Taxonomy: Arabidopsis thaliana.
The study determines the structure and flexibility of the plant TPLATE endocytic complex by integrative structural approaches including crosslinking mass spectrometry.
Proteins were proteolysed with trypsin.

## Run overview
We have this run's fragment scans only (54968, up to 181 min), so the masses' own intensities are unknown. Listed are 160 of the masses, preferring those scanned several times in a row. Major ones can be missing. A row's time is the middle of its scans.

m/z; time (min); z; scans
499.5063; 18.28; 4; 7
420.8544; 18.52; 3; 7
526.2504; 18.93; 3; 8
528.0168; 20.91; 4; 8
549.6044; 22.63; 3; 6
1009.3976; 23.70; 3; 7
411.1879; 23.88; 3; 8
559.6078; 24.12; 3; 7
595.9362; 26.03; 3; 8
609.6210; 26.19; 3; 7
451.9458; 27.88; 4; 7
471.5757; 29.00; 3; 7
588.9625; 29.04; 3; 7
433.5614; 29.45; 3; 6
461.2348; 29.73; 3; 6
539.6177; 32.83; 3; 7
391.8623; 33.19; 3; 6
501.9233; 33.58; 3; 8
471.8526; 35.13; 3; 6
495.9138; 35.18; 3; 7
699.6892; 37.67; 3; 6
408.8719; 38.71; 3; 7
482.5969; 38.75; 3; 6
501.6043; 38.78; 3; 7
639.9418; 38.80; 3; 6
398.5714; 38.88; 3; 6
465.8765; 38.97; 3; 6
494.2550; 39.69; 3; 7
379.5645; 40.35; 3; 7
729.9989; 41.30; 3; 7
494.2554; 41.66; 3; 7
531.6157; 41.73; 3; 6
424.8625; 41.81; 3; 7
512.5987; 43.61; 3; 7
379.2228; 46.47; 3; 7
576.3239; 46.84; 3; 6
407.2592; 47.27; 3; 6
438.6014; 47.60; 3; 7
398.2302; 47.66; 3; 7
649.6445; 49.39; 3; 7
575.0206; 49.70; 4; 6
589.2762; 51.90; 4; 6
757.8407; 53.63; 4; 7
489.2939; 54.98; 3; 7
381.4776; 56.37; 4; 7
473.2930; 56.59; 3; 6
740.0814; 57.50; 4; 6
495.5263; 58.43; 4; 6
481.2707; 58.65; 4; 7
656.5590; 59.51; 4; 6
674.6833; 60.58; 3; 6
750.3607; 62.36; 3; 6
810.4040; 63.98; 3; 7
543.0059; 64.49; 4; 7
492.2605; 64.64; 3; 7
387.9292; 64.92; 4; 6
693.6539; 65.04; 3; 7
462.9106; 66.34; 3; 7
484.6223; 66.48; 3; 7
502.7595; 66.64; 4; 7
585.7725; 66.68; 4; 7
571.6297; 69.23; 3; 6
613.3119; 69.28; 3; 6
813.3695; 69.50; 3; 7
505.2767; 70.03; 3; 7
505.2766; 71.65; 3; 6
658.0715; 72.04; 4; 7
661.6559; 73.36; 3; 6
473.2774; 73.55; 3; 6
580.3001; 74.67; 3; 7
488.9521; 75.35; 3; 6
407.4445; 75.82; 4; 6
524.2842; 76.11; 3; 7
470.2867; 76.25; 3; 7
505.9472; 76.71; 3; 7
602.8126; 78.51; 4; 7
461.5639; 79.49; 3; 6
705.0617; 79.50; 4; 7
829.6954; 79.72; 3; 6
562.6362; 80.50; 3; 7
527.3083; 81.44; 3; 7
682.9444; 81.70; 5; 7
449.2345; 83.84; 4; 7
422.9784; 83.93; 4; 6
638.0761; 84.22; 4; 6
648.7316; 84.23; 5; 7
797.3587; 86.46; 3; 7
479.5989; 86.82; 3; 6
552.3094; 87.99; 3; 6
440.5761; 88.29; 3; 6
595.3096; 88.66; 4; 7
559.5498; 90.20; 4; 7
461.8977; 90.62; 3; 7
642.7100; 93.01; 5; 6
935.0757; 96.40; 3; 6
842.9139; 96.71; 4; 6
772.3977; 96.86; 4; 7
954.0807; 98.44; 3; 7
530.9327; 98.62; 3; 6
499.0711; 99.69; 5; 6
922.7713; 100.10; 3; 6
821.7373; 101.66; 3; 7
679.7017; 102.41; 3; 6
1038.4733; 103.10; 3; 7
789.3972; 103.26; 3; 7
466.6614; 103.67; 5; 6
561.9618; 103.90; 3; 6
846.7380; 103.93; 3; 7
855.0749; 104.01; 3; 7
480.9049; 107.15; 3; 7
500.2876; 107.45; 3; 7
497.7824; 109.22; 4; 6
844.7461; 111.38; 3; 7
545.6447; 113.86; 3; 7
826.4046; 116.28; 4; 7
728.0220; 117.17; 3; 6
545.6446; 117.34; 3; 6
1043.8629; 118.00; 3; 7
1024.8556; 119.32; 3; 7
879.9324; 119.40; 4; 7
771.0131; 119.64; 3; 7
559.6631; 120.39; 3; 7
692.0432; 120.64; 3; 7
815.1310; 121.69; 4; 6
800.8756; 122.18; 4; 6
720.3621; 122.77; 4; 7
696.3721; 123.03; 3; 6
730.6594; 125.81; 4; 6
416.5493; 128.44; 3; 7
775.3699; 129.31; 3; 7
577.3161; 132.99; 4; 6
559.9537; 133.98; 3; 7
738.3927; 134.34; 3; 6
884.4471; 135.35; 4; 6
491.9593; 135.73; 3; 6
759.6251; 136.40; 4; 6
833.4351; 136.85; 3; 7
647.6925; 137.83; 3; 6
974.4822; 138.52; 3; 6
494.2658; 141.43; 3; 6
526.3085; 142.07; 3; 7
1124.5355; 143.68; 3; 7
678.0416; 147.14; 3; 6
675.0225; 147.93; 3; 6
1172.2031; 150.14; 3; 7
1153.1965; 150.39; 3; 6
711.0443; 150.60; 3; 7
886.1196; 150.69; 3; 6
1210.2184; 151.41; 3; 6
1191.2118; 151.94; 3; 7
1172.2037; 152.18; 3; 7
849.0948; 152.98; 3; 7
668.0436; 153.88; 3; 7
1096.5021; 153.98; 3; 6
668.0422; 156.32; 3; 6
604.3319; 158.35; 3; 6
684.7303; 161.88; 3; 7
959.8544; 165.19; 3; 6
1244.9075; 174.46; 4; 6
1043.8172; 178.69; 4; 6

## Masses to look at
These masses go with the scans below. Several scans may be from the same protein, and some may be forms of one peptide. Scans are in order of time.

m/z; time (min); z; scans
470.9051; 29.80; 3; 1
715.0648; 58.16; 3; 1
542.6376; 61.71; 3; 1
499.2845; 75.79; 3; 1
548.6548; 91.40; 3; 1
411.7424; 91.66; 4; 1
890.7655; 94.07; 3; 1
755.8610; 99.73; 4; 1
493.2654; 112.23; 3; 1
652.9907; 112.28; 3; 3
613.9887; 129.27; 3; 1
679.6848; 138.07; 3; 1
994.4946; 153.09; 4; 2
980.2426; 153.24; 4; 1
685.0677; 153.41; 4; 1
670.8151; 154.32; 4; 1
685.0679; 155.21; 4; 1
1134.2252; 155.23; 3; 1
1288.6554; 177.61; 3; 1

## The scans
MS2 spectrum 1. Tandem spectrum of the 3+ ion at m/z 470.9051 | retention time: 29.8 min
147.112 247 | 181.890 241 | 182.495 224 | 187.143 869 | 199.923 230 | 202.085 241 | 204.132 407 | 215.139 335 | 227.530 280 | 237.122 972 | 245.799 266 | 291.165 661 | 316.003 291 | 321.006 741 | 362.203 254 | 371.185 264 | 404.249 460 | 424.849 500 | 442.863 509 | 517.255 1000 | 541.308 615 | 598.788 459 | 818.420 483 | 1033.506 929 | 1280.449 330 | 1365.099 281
Annotated peaks: y1 = 147.11; y2 = 204.13; y3 = 291.17; y4 = 404.25; y5 = 541.31; y7 = 818.42; y9 = 1033.51; y9++ = 517.26; y10++ = 598.79; b2 = 215.14; a2 = 187.14
Proposed sequence: LTYSQNYHLSGK
Posterior probability: 0.99
Protein: Cleavage and polyadenylation specificity factor subunit 2 (CPSF100, Q9LKF9)

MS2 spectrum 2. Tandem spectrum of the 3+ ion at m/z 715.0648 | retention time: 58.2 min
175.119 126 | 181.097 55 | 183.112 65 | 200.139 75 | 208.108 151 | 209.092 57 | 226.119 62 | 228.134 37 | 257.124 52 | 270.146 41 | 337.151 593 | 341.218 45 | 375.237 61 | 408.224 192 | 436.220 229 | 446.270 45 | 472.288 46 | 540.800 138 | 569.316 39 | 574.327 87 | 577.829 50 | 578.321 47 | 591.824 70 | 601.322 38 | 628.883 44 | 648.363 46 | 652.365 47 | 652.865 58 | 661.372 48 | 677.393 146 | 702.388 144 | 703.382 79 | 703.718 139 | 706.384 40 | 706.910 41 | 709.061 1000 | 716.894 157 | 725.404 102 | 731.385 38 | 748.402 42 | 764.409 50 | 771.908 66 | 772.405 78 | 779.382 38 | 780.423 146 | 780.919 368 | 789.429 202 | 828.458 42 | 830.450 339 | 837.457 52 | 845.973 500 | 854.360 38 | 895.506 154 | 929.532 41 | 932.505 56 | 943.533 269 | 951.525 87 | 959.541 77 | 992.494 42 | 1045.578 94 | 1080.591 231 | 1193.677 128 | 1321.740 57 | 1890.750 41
Annotated peaks: y1 = 175.12; y3 = 375.24; y4 = 446.27; y5 = 574.33; y6 = 702.39; y7 = 830.45; y8 = 943.53; y9 = 1080.59; y9++ = 540.80; y10 = 1193.68; y11 = 1321.74; y11++ = 661.37; y12++ = 725.40; y13++ = 789.43; y14++ = 845.97; y15++ = 895.51; y16++ = 959.54; b2 = 226.12; y11-H2O++ = 652.37; y11-NH3++ = 652.87; y12-NH3++ = 716.89; y13-H2O++ = 780.42; y13-NH3++ = 780.92; y14-NH3++ = 837.46; b2-H2O = 208.11; b2-NH3 = 209.09; b3-NH3 = 337.15; b4-NH3 = 436.22; b8-H2O = 932.51; b9-H2O = 1045.58; b10-H2O++ = 591.82; b11-H2O++ = 648.36; parent-H2O+++ = 709.06; int QV-CO = 200.14; int QV = 228.13; int QQ = 257.12; int QVL = 341.22
Proposed sequence: QPQVLQQQLHLQQQASLR
Posterior probability: 0.99
Protein: hypothetical protein (AT9943_LOCUS23146, A0A7G2FJ62)

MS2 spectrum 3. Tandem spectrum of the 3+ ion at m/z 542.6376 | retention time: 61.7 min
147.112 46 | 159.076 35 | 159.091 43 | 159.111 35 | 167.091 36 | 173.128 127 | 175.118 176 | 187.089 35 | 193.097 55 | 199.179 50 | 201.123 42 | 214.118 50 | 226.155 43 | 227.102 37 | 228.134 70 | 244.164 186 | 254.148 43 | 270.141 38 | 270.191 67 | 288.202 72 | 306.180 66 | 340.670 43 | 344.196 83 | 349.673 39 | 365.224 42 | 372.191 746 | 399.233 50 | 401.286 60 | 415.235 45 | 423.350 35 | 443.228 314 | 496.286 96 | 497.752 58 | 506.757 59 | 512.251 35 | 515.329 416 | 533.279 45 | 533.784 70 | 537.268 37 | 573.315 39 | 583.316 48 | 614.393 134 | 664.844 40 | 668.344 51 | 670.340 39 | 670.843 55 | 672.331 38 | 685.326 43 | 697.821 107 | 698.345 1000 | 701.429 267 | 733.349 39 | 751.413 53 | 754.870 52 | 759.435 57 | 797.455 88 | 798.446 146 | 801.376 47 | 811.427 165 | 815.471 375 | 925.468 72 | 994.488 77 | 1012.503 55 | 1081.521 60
Annotated peaks: y1 = 175.12; y2 = 288.20; y3 = 401.29; y4 = 515.33; y5 = 614.39; y6 = 701.43; y7 = 815.47; b2 = 270.19; b4 = 496.29; b5 = 583.32; b6 = 698.35; b6++ = 349.67; b7 = 811.43; b8 = 925.47; b9 = 1012.50; b9++ = 506.76; y7-H2O = 797.46; y7-NH3 = 798.45; y7-H2O++ = 399.23; y12-NH3++ = 670.34; b6-H2O++ = 340.67; b9-H2O = 994.49; b9-H2O++ = 497.75; int VN = 214.12; int PE = 227.10; int IN = 228.13; y12-NH3++ 13C = 670.84
Proposed sequence: RLPESDINSVNLLR
Posterior probability: 0.99
Protein: Pumilio homolog 5 (APUM5, Q9LJX4)

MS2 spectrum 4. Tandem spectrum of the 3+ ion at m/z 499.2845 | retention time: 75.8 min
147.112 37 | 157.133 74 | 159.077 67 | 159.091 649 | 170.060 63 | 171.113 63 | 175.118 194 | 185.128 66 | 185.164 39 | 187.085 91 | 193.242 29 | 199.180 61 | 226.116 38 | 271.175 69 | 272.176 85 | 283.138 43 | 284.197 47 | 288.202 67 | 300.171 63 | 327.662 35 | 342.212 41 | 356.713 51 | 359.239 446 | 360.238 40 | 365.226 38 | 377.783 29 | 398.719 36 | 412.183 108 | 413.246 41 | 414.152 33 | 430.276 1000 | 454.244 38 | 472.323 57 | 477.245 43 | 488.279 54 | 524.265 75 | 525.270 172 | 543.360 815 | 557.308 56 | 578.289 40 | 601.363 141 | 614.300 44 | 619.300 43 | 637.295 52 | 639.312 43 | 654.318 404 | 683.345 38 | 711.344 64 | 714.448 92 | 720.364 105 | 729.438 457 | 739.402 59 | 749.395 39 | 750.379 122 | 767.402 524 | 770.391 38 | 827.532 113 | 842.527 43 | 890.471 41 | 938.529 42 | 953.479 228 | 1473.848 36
Annotated peaks: y1 = 175.12; y2 = 288.20; y3 = 359.24; y4 = 430.28; y5 = 543.36; y6 = 729.44; y6++ = 365.23; y7 = 842.53; b5 = 454.24; b7 = 654.32; b7++ = 327.66; b8 = 767.40; b9 = 953.48; b9++ = 477.25; y2-NH3 = 271.18; y3-NH3 = 342.21; y4-NH3 = 413.25; y6-NH3++ = 356.71; b2-NH3 = 226.12; b7-NH3 = 637.30; b8-H2O = 749.40; b8-NH3 = 750.38; a8 = 739.40; int LA-CO = 157.13; int LA = 185.13; int LW-CO = 272.18; int PGGA = 283.14; int LW = 300.17; int PGGAE = 412.18; W immonium = 159.09
Proposed sequence: KNPGGAELWLAAIR
Posterior probability: 0.99
Protein: Protein STABILIZED1 (STA1, Q9ZT71)

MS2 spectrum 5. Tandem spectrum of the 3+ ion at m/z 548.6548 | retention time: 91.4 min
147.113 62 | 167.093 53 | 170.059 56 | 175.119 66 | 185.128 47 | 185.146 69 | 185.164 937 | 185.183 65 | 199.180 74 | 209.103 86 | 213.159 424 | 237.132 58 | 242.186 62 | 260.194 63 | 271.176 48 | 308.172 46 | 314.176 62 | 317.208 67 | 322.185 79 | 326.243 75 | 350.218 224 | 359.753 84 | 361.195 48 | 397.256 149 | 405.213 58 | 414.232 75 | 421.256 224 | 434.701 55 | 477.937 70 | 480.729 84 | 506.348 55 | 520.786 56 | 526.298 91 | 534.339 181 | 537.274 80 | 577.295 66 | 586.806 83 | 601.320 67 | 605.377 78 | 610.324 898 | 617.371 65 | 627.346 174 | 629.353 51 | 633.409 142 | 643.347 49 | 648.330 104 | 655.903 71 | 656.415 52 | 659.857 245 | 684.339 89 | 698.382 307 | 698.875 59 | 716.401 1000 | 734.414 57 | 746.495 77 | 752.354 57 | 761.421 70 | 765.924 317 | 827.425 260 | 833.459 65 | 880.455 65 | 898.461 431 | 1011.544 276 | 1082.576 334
Annotated peaks: y1 = 147.11; y2 = 260.19; y3 = 397.26; y4 = 526.30; y5 = 627.35; y5++ = 314.18; y6 = 698.38; y7 = 827.43; y8 = 898.46; y9 = 1011.54; y10 = 1082.58; y11++ = 610.32; y12++ = 659.86; y13++ = 716.40; y13+++ = 477.94; b2 = 213.16; b3 = 326.24; b6 = 633.41; b6++ = 317.21; b7 = 746.50; y2-H2O = 242.19; y7-H2O++ = 405.21; y8-H2O = 880.46; y11-H2O++ = 601.32; a2 = 185.16; int AI = 185.13; int HA = 209.10; int VH = 237.13; int VHA = 308.17; int HAI = 322.19; int LVH = 350.22; int LVHA = 421.26
Proposed sequence: LVLVHAIAEATEHLK
Posterior probability: 0.99
Protein: Cleavage and polyadenylation specificity factor subunit 2 (CPSF100, Q9LKF9)

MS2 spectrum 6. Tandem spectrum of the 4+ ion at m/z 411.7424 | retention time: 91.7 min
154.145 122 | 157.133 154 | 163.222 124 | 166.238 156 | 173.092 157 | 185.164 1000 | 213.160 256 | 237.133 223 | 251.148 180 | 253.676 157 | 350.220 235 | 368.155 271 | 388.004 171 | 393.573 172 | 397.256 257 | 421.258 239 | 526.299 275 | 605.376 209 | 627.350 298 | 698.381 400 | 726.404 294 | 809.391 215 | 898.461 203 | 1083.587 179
Same neutral mass as scan 5, in a different charge state and at about the same time. The peaks in common include scan 5's b2, y3, y4, y5, y6 and y8.
Annotated peaks: y3 = 397.26; y4 = 526.30; y5 = 627.35; y6 = 698.38; y8 = 898.46; b2 = 213.16; a2 = 185.16; int AT = 173.09; int VH = 237.13; int HL = 251.15; int LVH = 350.22; int TEH = 368.16; int LVHA = 421.26
Proposed sequence: LVLVHAIAEATEHLK
Posterior probability: 0.90
Protein: Cleavage and polyadenylation specificity factor subunit 2 (CPSF100, Q9LKF9)

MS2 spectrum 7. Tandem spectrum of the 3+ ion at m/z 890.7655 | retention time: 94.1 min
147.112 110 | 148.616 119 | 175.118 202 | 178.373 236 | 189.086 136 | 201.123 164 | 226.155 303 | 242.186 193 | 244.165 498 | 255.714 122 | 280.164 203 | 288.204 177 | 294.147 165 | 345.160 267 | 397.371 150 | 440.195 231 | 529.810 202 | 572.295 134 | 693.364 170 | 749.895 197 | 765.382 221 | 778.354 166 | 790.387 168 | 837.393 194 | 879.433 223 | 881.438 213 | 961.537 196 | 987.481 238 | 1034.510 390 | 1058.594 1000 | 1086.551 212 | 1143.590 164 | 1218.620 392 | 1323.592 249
Annotated peaks: none made
Proposed sequence: none found

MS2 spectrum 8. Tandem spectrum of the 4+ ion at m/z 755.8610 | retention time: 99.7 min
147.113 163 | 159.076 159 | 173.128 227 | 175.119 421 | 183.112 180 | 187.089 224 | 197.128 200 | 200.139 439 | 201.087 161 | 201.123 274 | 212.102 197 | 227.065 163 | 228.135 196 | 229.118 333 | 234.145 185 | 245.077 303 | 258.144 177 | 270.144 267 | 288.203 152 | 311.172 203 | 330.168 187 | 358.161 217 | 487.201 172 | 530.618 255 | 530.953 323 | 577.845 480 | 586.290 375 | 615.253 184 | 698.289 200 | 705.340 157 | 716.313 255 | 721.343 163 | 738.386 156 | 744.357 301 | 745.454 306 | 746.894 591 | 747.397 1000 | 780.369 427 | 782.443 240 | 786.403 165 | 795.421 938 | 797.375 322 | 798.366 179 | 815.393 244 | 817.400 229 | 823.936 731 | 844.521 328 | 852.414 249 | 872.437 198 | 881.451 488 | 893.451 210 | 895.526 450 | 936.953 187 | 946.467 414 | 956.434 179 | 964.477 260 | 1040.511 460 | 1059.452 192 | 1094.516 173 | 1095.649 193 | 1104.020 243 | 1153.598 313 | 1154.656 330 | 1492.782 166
Annotated peaks: y1 = 147.11; y2 = 234.15; y6 = 586.29; y7 = 780.37; y8 = 893.45; y9 = 1040.51; y10 = 1153.60; y13 = 1492.78; y13++ = 746.89; y14++ = 795.42; y14+++ = 530.62; y15++ = 823.94; y16++ = 881.45; b2 = 229.12; b3 = 358.16; b4 = 487.20; b5 = 615.25; b6 = 716.31; b7 = 815.39; b9 = 1059.45; y13-NH3++ = 738.39; y16-H2O++ = 872.44; y17-H2O++ = 936.95; y20-H2O++ = 1094.52; b6-H2O = 698.29; b7-H2O = 797.38; b7-NH3 = 798.37; a2 = 201.12; a3 = 330.17; int AE = 201.09; int DE-H2O = 227.07; int DE = 245.08; y14+++ 13C = 530.95; y13++ 13C = 747.40
Proposed sequence: IDEEQTVEDAEDGPPELLFIH[Carbamidomethyl]GGHTSK
Posterior probability: 0.70
Protein: Histone-binding protein MSI1 (MSI1, O22467), if the peptide is right

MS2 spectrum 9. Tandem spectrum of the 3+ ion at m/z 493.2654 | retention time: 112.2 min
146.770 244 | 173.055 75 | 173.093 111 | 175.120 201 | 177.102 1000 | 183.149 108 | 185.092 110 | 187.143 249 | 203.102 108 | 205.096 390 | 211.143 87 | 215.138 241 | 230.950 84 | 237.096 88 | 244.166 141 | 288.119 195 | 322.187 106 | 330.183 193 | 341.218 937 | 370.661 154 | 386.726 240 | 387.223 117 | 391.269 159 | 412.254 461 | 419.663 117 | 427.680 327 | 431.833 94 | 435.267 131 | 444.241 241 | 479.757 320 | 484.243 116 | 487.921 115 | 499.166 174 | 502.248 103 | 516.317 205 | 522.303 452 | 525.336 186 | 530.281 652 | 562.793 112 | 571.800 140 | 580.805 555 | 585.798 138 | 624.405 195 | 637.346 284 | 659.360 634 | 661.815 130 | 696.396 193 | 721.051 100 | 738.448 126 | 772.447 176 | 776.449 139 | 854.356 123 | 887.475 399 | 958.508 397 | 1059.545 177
Annotated peaks: y1 = 175.12; y2 = 322.19; y3 = 435.27; y4 = 522.30; y5 = 659.36; y5++ = 330.18; y6 = 772.45; y6++ = 386.73; y7 = 887.48; y7++ = 444.24; y8 = 958.51; y8++ = 479.76; y9 = 1059.55; y9++ = 530.28; y10++ = 580.81; y11++ = 637.35; b2 = 205.10; y10-H2O++ = 571.80; a2 = 177.10; int TA = 173.09; int TT-H2O = 185.09; int LT-CO = 187.14; int TT = 203.10; int LT = 215.14; int TAD = 288.12; int LTTA = 387.22
Proposed sequence: GFLTTADIHSLFR
Posterior probability: 0.99
Protein: Probable serine/threonine-protein phosphatase 2A regulatory subunit B'' subunit TON2 (TON2, Q9FEE2)

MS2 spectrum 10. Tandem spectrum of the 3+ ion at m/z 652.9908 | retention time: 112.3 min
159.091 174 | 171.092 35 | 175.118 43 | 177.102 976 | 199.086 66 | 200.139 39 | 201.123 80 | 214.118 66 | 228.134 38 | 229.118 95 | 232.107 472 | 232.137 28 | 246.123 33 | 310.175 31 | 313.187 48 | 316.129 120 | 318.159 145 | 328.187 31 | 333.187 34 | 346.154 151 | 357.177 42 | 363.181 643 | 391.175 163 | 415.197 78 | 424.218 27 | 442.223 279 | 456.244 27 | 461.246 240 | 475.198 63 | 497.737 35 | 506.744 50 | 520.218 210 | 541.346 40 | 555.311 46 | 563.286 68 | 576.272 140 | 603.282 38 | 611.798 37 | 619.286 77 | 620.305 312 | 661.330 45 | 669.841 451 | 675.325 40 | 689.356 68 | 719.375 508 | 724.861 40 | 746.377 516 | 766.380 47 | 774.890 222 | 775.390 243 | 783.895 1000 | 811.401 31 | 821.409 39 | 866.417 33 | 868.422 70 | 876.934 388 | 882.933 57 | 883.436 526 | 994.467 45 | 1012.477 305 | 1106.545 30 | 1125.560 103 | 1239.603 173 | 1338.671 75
Annotated peaks: y1 = 175.12; y2 = 232.14; y3 = 333.19; y4 = 461.25; y5 = 576.27; y6 = 689.36; y7 = 746.38; y8 = 883.44; y8++ = 442.22; y9 = 1012.48; y9++ = 506.74; y10 = 1125.56; y10++ = 563.29; y11 = 1239.60; y11++ = 620.31; y12 = 1338.67; y12++ = 669.84; y13++ = 719.38; y14++ = 783.90; y15++ = 876.93; b2 = 391.18; b3 = 520.22; b4 = 619.29; y8-NH3 = 866.42; y9-H2O = 994.47; y9-H2O++ = 497.74; y11-NH3++ = 611.80; y12-NH3++ = 661.33; y14-H2O++ = 774.89; y15-NH3++ = 868.42; a1 = 177.10; a2 = 363.18; int NL-CO = 200.14; int EV-CO = 201.12; int VN = 214.12; int NL = 228.13; int EV = 229.12; int EVV-H2O = 310.18; int VVN = 313.19; int WE = 316.13; int EVV = 328.19; int NLE = 357.18; int WEV = 415.20; int VNLE = 456.24; W immonium = 159.09; y14-H2O++ 13C = 775.39
Proposed sequence: [Carbamidomethyl]-FWEVVNLEHGIDQTGR
Posterior probability: 0.80
Protein: Tubulin beta-7 chain (TUBB7, P29515), if the peptide is right

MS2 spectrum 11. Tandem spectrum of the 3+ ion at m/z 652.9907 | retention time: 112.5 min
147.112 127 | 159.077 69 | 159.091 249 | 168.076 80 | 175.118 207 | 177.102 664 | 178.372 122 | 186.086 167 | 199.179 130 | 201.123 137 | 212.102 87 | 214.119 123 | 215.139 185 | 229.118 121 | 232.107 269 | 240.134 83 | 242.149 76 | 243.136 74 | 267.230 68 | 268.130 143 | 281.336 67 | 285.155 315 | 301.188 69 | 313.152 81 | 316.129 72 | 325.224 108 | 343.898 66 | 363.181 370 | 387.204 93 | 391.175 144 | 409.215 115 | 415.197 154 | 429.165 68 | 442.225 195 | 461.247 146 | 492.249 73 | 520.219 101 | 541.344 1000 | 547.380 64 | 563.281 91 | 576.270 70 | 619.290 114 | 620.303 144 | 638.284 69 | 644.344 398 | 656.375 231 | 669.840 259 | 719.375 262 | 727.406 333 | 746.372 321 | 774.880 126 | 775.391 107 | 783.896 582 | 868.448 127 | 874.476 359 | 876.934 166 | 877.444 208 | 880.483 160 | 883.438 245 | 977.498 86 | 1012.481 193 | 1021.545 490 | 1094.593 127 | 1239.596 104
Annotated peaks: y1 = 175.12; y4 = 461.25; y5 = 576.27; y7 = 746.37; y8 = 883.44; y8++ = 442.23; y9 = 1012.48; y10++ = 563.28; y11 = 1239.60; y11++ = 620.30; y12++ = 669.84; y13++ = 719.38; y14++ = 783.90; y15++ = 876.93; b2 = 391.18; b3 = 520.22; b4 = 619.29; y14-H2O++ = 774.88; y14-NH3++ = 775.39; a1 = 177.10; a2 = 363.18; int TG = 159.08; int EV-CO = 201.12; int VN = 214.12; int EV = 229.12; int WE = 316.13; int WEV = 415.20; W immonium = 159.09
Proposed sequence: [Carbamidomethyl]-FWEVVNLEHGIDQTGR
Posterior probability: 0.75
Protein: Tubulin beta-7 chain (TUBB7, P29515), if the peptide is right

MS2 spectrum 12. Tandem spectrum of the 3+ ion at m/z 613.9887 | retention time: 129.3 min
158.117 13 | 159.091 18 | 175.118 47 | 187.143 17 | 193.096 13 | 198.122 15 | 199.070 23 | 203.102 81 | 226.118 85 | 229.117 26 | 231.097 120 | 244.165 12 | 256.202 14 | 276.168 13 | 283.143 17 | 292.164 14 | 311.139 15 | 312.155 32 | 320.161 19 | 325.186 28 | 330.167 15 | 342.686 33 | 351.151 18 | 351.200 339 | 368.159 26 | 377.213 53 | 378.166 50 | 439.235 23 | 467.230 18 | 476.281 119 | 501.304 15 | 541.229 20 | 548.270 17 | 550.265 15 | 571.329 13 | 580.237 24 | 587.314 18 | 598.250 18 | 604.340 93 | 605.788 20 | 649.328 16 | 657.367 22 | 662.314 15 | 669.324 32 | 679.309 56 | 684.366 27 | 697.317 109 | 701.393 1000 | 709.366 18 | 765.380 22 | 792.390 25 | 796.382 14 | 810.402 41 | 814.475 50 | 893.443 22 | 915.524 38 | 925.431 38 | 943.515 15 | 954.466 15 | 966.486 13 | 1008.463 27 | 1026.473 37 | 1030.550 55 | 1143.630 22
Annotated peaks: y1 = 175.12; y2 = 276.17; y3 = 377.21; y4 = 476.28; y5 = 604.34; y6 = 701.39; y6++ = 351.20; y7 = 814.48; y8 = 915.52; y9 = 1030.55; y10 = 1143.63; b2 = 231.10; b3 = 378.17; b4 = 541.23; b5 = 598.25; b6 = 697.32; b7 = 810.40; b8 = 925.43; b9 = 1026.47; y5-NH3 = 587.31; y6-NH3 = 684.37; y6-NH3++ = 342.69; b5-H2O = 580.24; b6-H2O = 679.31; b7-H2O = 792.39; b9-H2O = 1008.46; a2 = 203.10; a6 = 669.32; int PQ-CO = 198.12; int PQ = 226.12; int LD = 229.12; int FY-CO = 283.14; int FY = 311.14; int LDT-H2O = 312.16; int YGV = 320.16; int PQV = 325.19; int LDT = 330.17; int FYG = 368.16; int FYGV = 467.23
Proposed sequence: TEFYGVLDTLPQVTTR
Posterior probability: 0.99
Protein: hypothetical protein (AT9943_LOCUS23146, A0A7G2FJ62)

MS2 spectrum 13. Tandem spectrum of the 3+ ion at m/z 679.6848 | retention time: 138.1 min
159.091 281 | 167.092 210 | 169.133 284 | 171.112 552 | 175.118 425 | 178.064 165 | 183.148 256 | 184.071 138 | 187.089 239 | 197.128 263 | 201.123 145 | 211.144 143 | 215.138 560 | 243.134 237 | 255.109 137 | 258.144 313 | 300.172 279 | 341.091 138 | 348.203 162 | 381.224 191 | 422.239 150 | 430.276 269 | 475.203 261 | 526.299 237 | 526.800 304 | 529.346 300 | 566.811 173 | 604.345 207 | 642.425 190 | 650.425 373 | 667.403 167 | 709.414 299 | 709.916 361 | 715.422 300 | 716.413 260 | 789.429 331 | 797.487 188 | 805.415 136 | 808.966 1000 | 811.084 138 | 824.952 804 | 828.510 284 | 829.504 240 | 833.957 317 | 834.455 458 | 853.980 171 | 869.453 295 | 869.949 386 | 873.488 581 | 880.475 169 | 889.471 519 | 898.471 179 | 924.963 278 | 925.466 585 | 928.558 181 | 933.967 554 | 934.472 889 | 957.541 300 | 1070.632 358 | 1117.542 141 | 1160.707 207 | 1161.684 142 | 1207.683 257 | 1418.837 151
Annotated peaks: y1 = 175.12; y4 = 430.28; y5 = 529.35; y6 = 715.42; y7 = 828.51; y8 = 957.54; y9 = 1070.63; y10 = 1207.68; y10++ = 604.35; y12++ = 709.41; y13++ = 789.43; y14++ = 869.45; y15++ = 933.97; b2 = 171.11; y15-H2O++ = 924.96; y15-NH3++ = 925.47; b8-H2O++ = 475.20; int PLH = 348.20; W immonium = 159.09; y12++ 13C = 709.92; y14++ 13C = 869.95; y15++ 13C = 934.47
Proposed sequence: AVEC[Carbamidomethyl]C[Carbamidomethyl]PLHLELWVALAR
Posterior probability: 0.99
Protein: Protein STABILIZED1 (STA1, Q9ZT71)

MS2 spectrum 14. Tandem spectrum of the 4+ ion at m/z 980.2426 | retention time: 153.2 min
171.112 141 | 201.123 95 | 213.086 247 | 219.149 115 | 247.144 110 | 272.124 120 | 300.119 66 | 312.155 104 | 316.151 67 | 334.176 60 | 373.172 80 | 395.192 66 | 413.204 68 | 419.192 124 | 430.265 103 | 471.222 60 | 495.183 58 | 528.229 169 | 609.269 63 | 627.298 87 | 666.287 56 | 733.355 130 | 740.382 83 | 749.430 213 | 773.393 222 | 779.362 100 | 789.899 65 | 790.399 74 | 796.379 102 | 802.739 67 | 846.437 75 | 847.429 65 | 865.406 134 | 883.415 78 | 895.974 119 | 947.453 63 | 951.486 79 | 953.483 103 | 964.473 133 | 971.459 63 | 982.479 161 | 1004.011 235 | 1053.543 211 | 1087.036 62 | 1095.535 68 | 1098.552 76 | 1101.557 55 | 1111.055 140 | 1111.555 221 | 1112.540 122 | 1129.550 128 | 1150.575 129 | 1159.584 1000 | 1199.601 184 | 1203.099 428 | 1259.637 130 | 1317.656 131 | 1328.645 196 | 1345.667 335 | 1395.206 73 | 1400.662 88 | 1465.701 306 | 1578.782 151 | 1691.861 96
Annotated peaks: y4 = 430.27; y6 = 749.43; y8 = 951.49; y9 = 1098.55; y10 = 1199.60; y11 = 1328.65; y12 = 1465.70; y12++ = 733.36; y13 = 1578.78; y13++ = 789.90; y14 = 1691.86; y14++ = 846.44; y15++ = 895.97; y16++ = 953.48; y17++ = 1004.01; y18++ = 1053.54; y19++ = 1111.06; y20++ = 1159.58; y20+++ = 773.39; y21++ = 1203.10; y22++ = 1259.64; y24++ = 1345.67; y25++ = 1395.21; b2 = 171.11; b5 = 471.22; b8 = 796.38; b9 = 883.42; b10 = 982.48; b11 = 1129.55; b14 = 1400.66; y7-NH3 = 847.43; y20-H2O++ = 1150.58; b8-NH3 = 779.36; b9-H2O = 865.41; b10-H2O = 964.47; a11 = 1101.56; int LS = 201.12; int PD = 213.09; int VF-CO = 219.15; int VF = 247.14; int VGD = 272.12; int SPD = 300.12; int PDV = 312.16; int DLS = 316.15; int SVF = 334.18; int GDLS = 373.17; int PDLS = 413.20; int FVGD = 419.19; int PDVTD = 528.23; int PDVTDV = 627.30; y13++ 13C = 790.40; y19++ 13C = 1111.56
Proposed sequence: AVENGPDLSVFVGDLSPDVTDVLLHETFSDRYPSVK
Posterior probability: 0.99
Protein: Polyadenylate-binding protein RBP47B (RBP47B, Q0WW84)

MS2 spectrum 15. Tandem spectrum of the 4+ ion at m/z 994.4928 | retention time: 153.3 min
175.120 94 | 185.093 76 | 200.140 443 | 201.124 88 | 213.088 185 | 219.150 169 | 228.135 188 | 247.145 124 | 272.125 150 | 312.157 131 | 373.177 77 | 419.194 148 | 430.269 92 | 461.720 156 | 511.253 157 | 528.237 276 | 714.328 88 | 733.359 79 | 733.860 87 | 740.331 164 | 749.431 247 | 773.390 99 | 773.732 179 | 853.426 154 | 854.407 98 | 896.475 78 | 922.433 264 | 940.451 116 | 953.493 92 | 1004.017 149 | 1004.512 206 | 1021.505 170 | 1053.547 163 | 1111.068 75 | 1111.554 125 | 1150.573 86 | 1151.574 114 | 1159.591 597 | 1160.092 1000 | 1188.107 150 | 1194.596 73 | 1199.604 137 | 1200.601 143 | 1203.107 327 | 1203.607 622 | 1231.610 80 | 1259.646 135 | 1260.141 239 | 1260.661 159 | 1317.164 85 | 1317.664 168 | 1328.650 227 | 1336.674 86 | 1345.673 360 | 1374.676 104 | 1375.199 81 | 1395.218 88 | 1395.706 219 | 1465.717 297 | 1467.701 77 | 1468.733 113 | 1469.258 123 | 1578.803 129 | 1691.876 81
Against scan 14, this peptide measures about 57.00 Da heavier. Shared peaks include that scan's y18++, y19++, y20++, y20+++, y21++, y22++, y24++ and y25++.
Annotated peaks: y4 = 430.27; y6 = 749.43; y10 = 1199.60; y11 = 1328.65; y12 = 1465.72; y12++ = 733.36; y13 = 1578.80; y14 = 1691.88; y16++ = 953.49; y17++ = 1004.02; y18++ = 1053.55; y19++ = 1111.07; y20++ = 1159.59; y20+++ = 773.39; y21++ = 1203.11; y22++ = 1259.65; y23++ = 1317.16; y24++ = 1345.67; y25++ = 1395.22; y26++ = 1468.73; b2 = 228.14; b5 = 528.24; b7 = 740.33; b9 = 940.45; y20-H2O++ = 1150.57; y21-NH3++ = 1194.60; y24-H2O++ = 1336.67; b9-H2O = 922.43; b10-H2O = 1021.51; a2 = 200.14; int SP = 185.09; int LS = 201.12; int PD = 213.09; int VF-CO = 219.15; int VF = 247.15; int VGD = 272.13; int PDV = 312.16; int FVGD = 419.19; y12++ 13C = 733.86; y17++ 13C = 1004.51; y20++ 13C = 1160.09; y10 13C = 1200.60; y21++ 13C = 1203.61; y22++ 13C = 1260.14; y23++ 13C = 1317.66
Proposed sequence: [Carbamidomethyl]-AVENGPDLSVFVGDLSPDVTDVLLHETFSDRYPSVK
Posterior probability: 0.65
Protein: Polyadenylate-binding protein RBP47B (RBP47B, Q0WW84), if the peptide is right

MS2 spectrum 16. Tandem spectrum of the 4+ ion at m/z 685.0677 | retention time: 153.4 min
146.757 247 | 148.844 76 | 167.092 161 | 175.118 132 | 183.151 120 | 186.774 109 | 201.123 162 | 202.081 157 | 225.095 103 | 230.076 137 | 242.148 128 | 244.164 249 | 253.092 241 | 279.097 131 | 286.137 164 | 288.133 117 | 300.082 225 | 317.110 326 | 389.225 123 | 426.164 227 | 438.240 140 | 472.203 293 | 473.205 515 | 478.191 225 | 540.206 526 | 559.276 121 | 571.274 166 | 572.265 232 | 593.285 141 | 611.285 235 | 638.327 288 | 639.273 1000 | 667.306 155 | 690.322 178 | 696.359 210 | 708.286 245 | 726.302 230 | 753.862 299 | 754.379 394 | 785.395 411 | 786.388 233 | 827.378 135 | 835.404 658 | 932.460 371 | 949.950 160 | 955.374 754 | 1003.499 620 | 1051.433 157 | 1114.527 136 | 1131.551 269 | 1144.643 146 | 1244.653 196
Annotated peaks: y2 = 244.16; y3 = 438.24; y5 = 638.33; y6 = 785.40; y7 = 932.46; y8 = 1003.50; y9 = 1131.55; y10 = 1244.65; y11++ = 696.36; y12++ = 753.86; y13++ = 835.40; b2 = 253.09; b5 = 540.21; b6 = 639.27; b7 = 726.30; b9 = 955.37; b9++ = 478.19; y9-NH3 = 1114.53; b7-H2O = 708.29; b10-NH3 = 1051.43; a2 = 225.10; int SN = 202.08; int ND = 230.08; int LQ = 242.15; int YD = 279.10; int SND = 317.11; int YDF = 426.16
Proposed sequence: HDETGVSNDLYDFLQAFFAEH[Carbamidomethyl]PK
Posterior probability: 0.70
Protein: Serine carboxypeptidase-like 49 (SCPL49, P32826), if the peptide is right

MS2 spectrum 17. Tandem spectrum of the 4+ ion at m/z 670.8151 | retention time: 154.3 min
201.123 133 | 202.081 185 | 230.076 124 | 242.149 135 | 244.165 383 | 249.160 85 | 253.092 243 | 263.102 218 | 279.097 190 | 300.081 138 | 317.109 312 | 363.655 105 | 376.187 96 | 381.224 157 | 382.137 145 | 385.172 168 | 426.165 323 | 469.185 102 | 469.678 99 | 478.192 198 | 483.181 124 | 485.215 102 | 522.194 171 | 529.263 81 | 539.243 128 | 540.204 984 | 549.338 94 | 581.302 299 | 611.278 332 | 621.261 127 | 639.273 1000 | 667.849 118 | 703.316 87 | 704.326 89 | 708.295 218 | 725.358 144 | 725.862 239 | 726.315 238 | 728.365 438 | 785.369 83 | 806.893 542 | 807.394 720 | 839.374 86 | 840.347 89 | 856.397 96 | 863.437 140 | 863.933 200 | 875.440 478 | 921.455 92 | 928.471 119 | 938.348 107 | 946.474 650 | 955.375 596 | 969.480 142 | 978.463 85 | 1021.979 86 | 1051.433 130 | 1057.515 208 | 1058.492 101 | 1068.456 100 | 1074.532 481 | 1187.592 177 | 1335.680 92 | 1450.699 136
Annotated peaks: y2 = 244.17; y3 = 381.22; y5 = 581.30; y6 = 728.37; y7 = 875.44; y8 = 946.47; y9 = 1074.53; y11++ = 667.85; y12++ = 725.36; y13++ = 806.89; y14++ = 863.44; b2 = 253.09; b3 = 382.14; b4 = 483.18; b5 = 540.20; b6 = 639.27; b7 = 726.32; b7++ = 363.66; b8 = 840.35; b9 = 955.38; b9++ = 478.19; b10 = 1068.46; y8-H2O = 928.47; y9-NH3 = 1057.52; y9-NH3++ = 529.26; b5-H2O = 522.19; b6-H2O = 621.26; b7-H2O = 708.30; b9-NH3 = 938.35; b9-H2O++ = 469.19; b9-NH3++ = 469.68; b10-NH3 = 1051.43; a6 = 611.28; int SN = 202.08; int ND = 230.08; int LQ = 242.15; int DF = 263.10; int YD = 279.10; int SND = 317.11; int DFL = 376.19; int YDF = 426.17; int FAEH = 485.22; y12++ 13C = 725.86; y13++ 13C = 807.39; y14++ 13C = 863.93
Proposed sequence: HDETGVSNDLYDFLQAFFAEHPK
Posterior probability: 0.99
Protein: Serine carboxypeptidase-like 49 (SCPL49, P32826)

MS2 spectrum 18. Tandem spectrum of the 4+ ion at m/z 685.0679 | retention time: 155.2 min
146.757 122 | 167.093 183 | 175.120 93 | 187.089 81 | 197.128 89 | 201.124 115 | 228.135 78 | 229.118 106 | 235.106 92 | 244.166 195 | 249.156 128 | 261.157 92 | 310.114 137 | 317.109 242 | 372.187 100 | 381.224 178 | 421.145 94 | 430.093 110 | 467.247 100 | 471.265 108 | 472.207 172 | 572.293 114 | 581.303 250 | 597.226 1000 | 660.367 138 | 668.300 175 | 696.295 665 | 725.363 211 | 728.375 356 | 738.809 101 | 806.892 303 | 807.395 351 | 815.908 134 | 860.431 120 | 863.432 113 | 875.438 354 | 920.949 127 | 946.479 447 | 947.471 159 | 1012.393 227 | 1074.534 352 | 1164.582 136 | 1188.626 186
Annotated peaks: y2 = 244.17; y3 = 381.22; y5 = 581.30; y6 = 728.38; y7 = 875.44; y8 = 946.48; y9 = 1074.53; y12++ = 725.36; y13++ = 806.89; y14++ = 863.43; y15++ = 920.95; b2 = 310.11; b5 = 597.23; b6 = 696.30; b9 = 1012.39; b3-H2O = 421.15; a1 = 167.09; a6 = 668.30; int DL-CO = 201.12; int DL = 229.12; int FL = 261.16; int SND = 317.11; y13++ 13C = 807.40
Proposed sequence: H[Carbamidomethyl]DETGVSNDLYDFLQAFFAEHPK
Posterior probability: 0.45
Next best: [Carbamidomethyl]-HDETGVSNDLYDFLQAFFAEHPK 0.20; HD[Carbamidomethyl]ETGVSNDLYDFLQAFFAEHPK 0.05
Same sequence; the site is what is uncertain.
Protein: Serine carboxypeptidase-like 49 (SCPL49, P32826), if the peptide is right

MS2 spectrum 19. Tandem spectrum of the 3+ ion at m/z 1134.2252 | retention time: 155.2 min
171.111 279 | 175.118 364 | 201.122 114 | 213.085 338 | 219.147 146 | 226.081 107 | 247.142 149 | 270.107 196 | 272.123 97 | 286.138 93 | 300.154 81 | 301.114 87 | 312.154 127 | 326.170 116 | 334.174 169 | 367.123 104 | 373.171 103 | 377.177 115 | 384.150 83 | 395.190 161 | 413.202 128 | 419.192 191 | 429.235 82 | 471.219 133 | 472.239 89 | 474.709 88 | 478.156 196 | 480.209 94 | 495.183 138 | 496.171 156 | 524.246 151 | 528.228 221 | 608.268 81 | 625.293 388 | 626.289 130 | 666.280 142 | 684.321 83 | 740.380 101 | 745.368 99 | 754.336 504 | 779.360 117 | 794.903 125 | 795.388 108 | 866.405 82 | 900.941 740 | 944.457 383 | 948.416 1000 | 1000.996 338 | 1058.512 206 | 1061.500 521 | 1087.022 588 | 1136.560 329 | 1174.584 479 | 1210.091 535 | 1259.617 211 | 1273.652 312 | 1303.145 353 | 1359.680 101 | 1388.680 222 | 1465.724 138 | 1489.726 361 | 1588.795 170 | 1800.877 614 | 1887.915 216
Against scan 14, this peptide measures about 517.29 Da lighter. The peaks in common include scan 14's b2 and b5. Shifted by that mass, divided by the ion's charge: that scan's y12 to 948.42 (y7 here), y12++ to 474.71 (y7++ here), y13 to 1061.50 (y8 here), y14 to 1174.58 (y9 here), y17++ to 745.37 (y12++ here).
Annotated peaks: y1 = 175.12; y3 = 377.18; y4 = 524.25; y5 = 625.29; y6 = 754.34; y7 = 948.42; y7++ = 474.71; y8 = 1061.50; y9 = 1174.58; y10 = 1273.65; y11 = 1388.68; y12 = 1489.73; y12++ = 745.37; y13 = 1588.80; y13++ = 794.90; y15 = 1800.88; y15++ = 900.94; y16 = 1887.92; y16++ = 944.46; y17++ = 1001.00; y18++ = 1058.51; y19++ = 1087.02; y20++ = 1136.56; y21++ = 1210.09; y22++ = 1259.62; y23++ = 1303.15; y24++ = 1359.68; y26++ = 1465.72; b2 = 171.11; b3 = 300.15; b5 = 471.22; y5-NH3 = 608.27; b8-NH3 = 779.36; int LS = 201.12; int PD = 213.09; int VF-CO = 219.15; int VF = 247.14; int GPD = 270.11; int VGD = 272.12; int GDL = 286.14; int ENG = 301.11; int PDV = 312.15; int PDL = 326.17; int SVF = 334.17; int GDLS = 373.17; int NGPD = 384.15; int PDLS = 413.20; int FVGD = 419.19; int TDVL = 429.24; int PDVTD = 528.23
Proposed sequence: AVENGPDLSVFVGDLSPDVTDVLLH[Carbamidomethyl]ETFSDR
Posterior probability: 0.90
Protein: Polyadenylate-binding protein RBP47B (RBP47B, Q0WW84)

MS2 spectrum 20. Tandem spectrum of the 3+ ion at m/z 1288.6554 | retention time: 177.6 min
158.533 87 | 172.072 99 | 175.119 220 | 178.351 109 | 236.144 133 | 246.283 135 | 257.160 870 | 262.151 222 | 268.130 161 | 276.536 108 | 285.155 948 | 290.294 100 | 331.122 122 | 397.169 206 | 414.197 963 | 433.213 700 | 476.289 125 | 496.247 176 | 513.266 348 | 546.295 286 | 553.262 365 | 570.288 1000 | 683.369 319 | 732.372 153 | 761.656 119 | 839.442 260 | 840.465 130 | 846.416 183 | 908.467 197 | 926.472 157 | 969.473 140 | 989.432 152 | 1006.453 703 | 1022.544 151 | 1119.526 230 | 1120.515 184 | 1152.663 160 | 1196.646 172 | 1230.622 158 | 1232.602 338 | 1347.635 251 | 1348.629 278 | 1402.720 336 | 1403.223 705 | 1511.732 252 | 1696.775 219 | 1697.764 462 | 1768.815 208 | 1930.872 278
Annotated peaks: y1 = 175.12; y2 = 262.15; y4 = 433.21; y5 = 546.30; y6 = 732.37; y7 = 846.42; y8 = 1006.45; y9 = 1119.53; y10 = 1232.60; y11 = 1347.64; y14 = 1696.78; y16 = 1930.87; b1 = 172.07; b2 = 285.16; b3 = 414.20; b4 = 513.27; b5 = 570.29; b6 = 683.37; y8-NH3 = 989.43; b2-NH3 = 268.13; b3-NH3 = 397.17; b4-NH3 = 496.25; b5-NH3 = 553.26; a2 = 257.16; y11 13C = 1348.63
Proposed sequence: [Carbamidomethyl]-NLEVGIPTLLEDGISLLVYAGEYDLIC[Carbamidomethyl]NWLGNSR
Posterior probability: 0.90
Protein: Serine carboxypeptidase-like 49 (SCPL49, P32826)

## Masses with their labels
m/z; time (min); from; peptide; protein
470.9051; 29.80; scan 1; LTYSQNYHLSGK; CPSF100
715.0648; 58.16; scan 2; QPQVLQQQLHLQQQASLR; hypothetical protein (A0A7G2FJ62)
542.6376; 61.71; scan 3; RLPESDINSVNLLR; APUM5
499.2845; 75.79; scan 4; KNPGGAELWLAAIR; STA1
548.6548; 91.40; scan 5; LVLVHAIAEATEHLK; CPSF100
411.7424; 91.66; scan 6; LVLVHAIAEATEHLK; CPSF100
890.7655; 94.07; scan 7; unlabelled; -
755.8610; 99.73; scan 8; IDEEQTVEDAEDGPPELLFIH[Carbamidomethyl]GGHTSK (uncertain); MSI1, if the peptide is right
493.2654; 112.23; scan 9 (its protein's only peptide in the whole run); GFLTTADIHSLFR; TON2 (rests on one peptide)
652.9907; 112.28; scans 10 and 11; [Carbamidomethyl]-FWEVVNLEHGIDQTGR (uncertain); TUBB7, if the peptide is right
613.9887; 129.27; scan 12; TEFYGVLDTLPQVTTR; hypothetical protein (A0A7G2FJ62)
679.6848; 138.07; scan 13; AVEC[Carbamidomethyl]C[Carbamidomethyl]PLHLELWVALAR; STA1
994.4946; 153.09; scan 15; [Carbamidomethyl]-AVENGPDLSVFVGDLSPDVTDVLLHETFSDRYPSVK (uncertain); RBP47B, if the peptide is right
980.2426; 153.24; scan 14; AVENGPDLSVFVGDLSPDVTDVLLHETFSDRYPSVK; RBP47B
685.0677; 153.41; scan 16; HDETGVSNDLYDFLQAFFAEH[Carbamidomethyl]PK (uncertain); SCPL49, if the peptide is right
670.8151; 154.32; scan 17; HDETGVSNDLYDFLQAFFAEHPK; SCPL49
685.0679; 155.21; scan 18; H[Carbamidomethyl]DETGVSNDLYDFLQAFFAEHPK (only a guess); SCPL49, if the peptide is right
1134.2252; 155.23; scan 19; AVENGPDLSVFVGDLSPDVTDVLLH[Carbamidomethyl]ETFSDR; RBP47B
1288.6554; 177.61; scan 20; [Carbamidomethyl]-NLEVGIPTLLEDGISLLVYAGEYDLIC[Carbamidomethyl]NWLGNSR; SCPL49

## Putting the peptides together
- Scans 1, 5 and 6: 2 peptides of Cleavage and polyadenylation specificity factor subunit 2 (CPSF100, Q9LKF9). These scans cover residues 129-140 and 565-579 of its 739 residues.
- Scans 2 and 12: 2 peptides of hypothetical protein (AT9943_LOCUS23146, A0A7G2FJ62). These scans cover residues 284-299 and 430-447 of its 614 residues.
- Scans 4 and 13: 2 peptides of Protein STABILIZED1 (STA1, Q9ZT71). These scans cover residues 504-520 and 857-870 of its 1029 residues.
- Scans 14 and 19: 2 peptides of Polyadenylate-binding protein RBP47B (RBP47B, Q0WW84). These scans cover residues 195-230 of its 435 residues. Scan 15 may belong here too.
- Scans 17 and 20: 2 peptides of Serine carboxypeptidase-like 49 (SCPL49, P32826). These scans cover residues 195-217 and 394-427 of its 516 residues. Scans 16 and 18 may belong here too.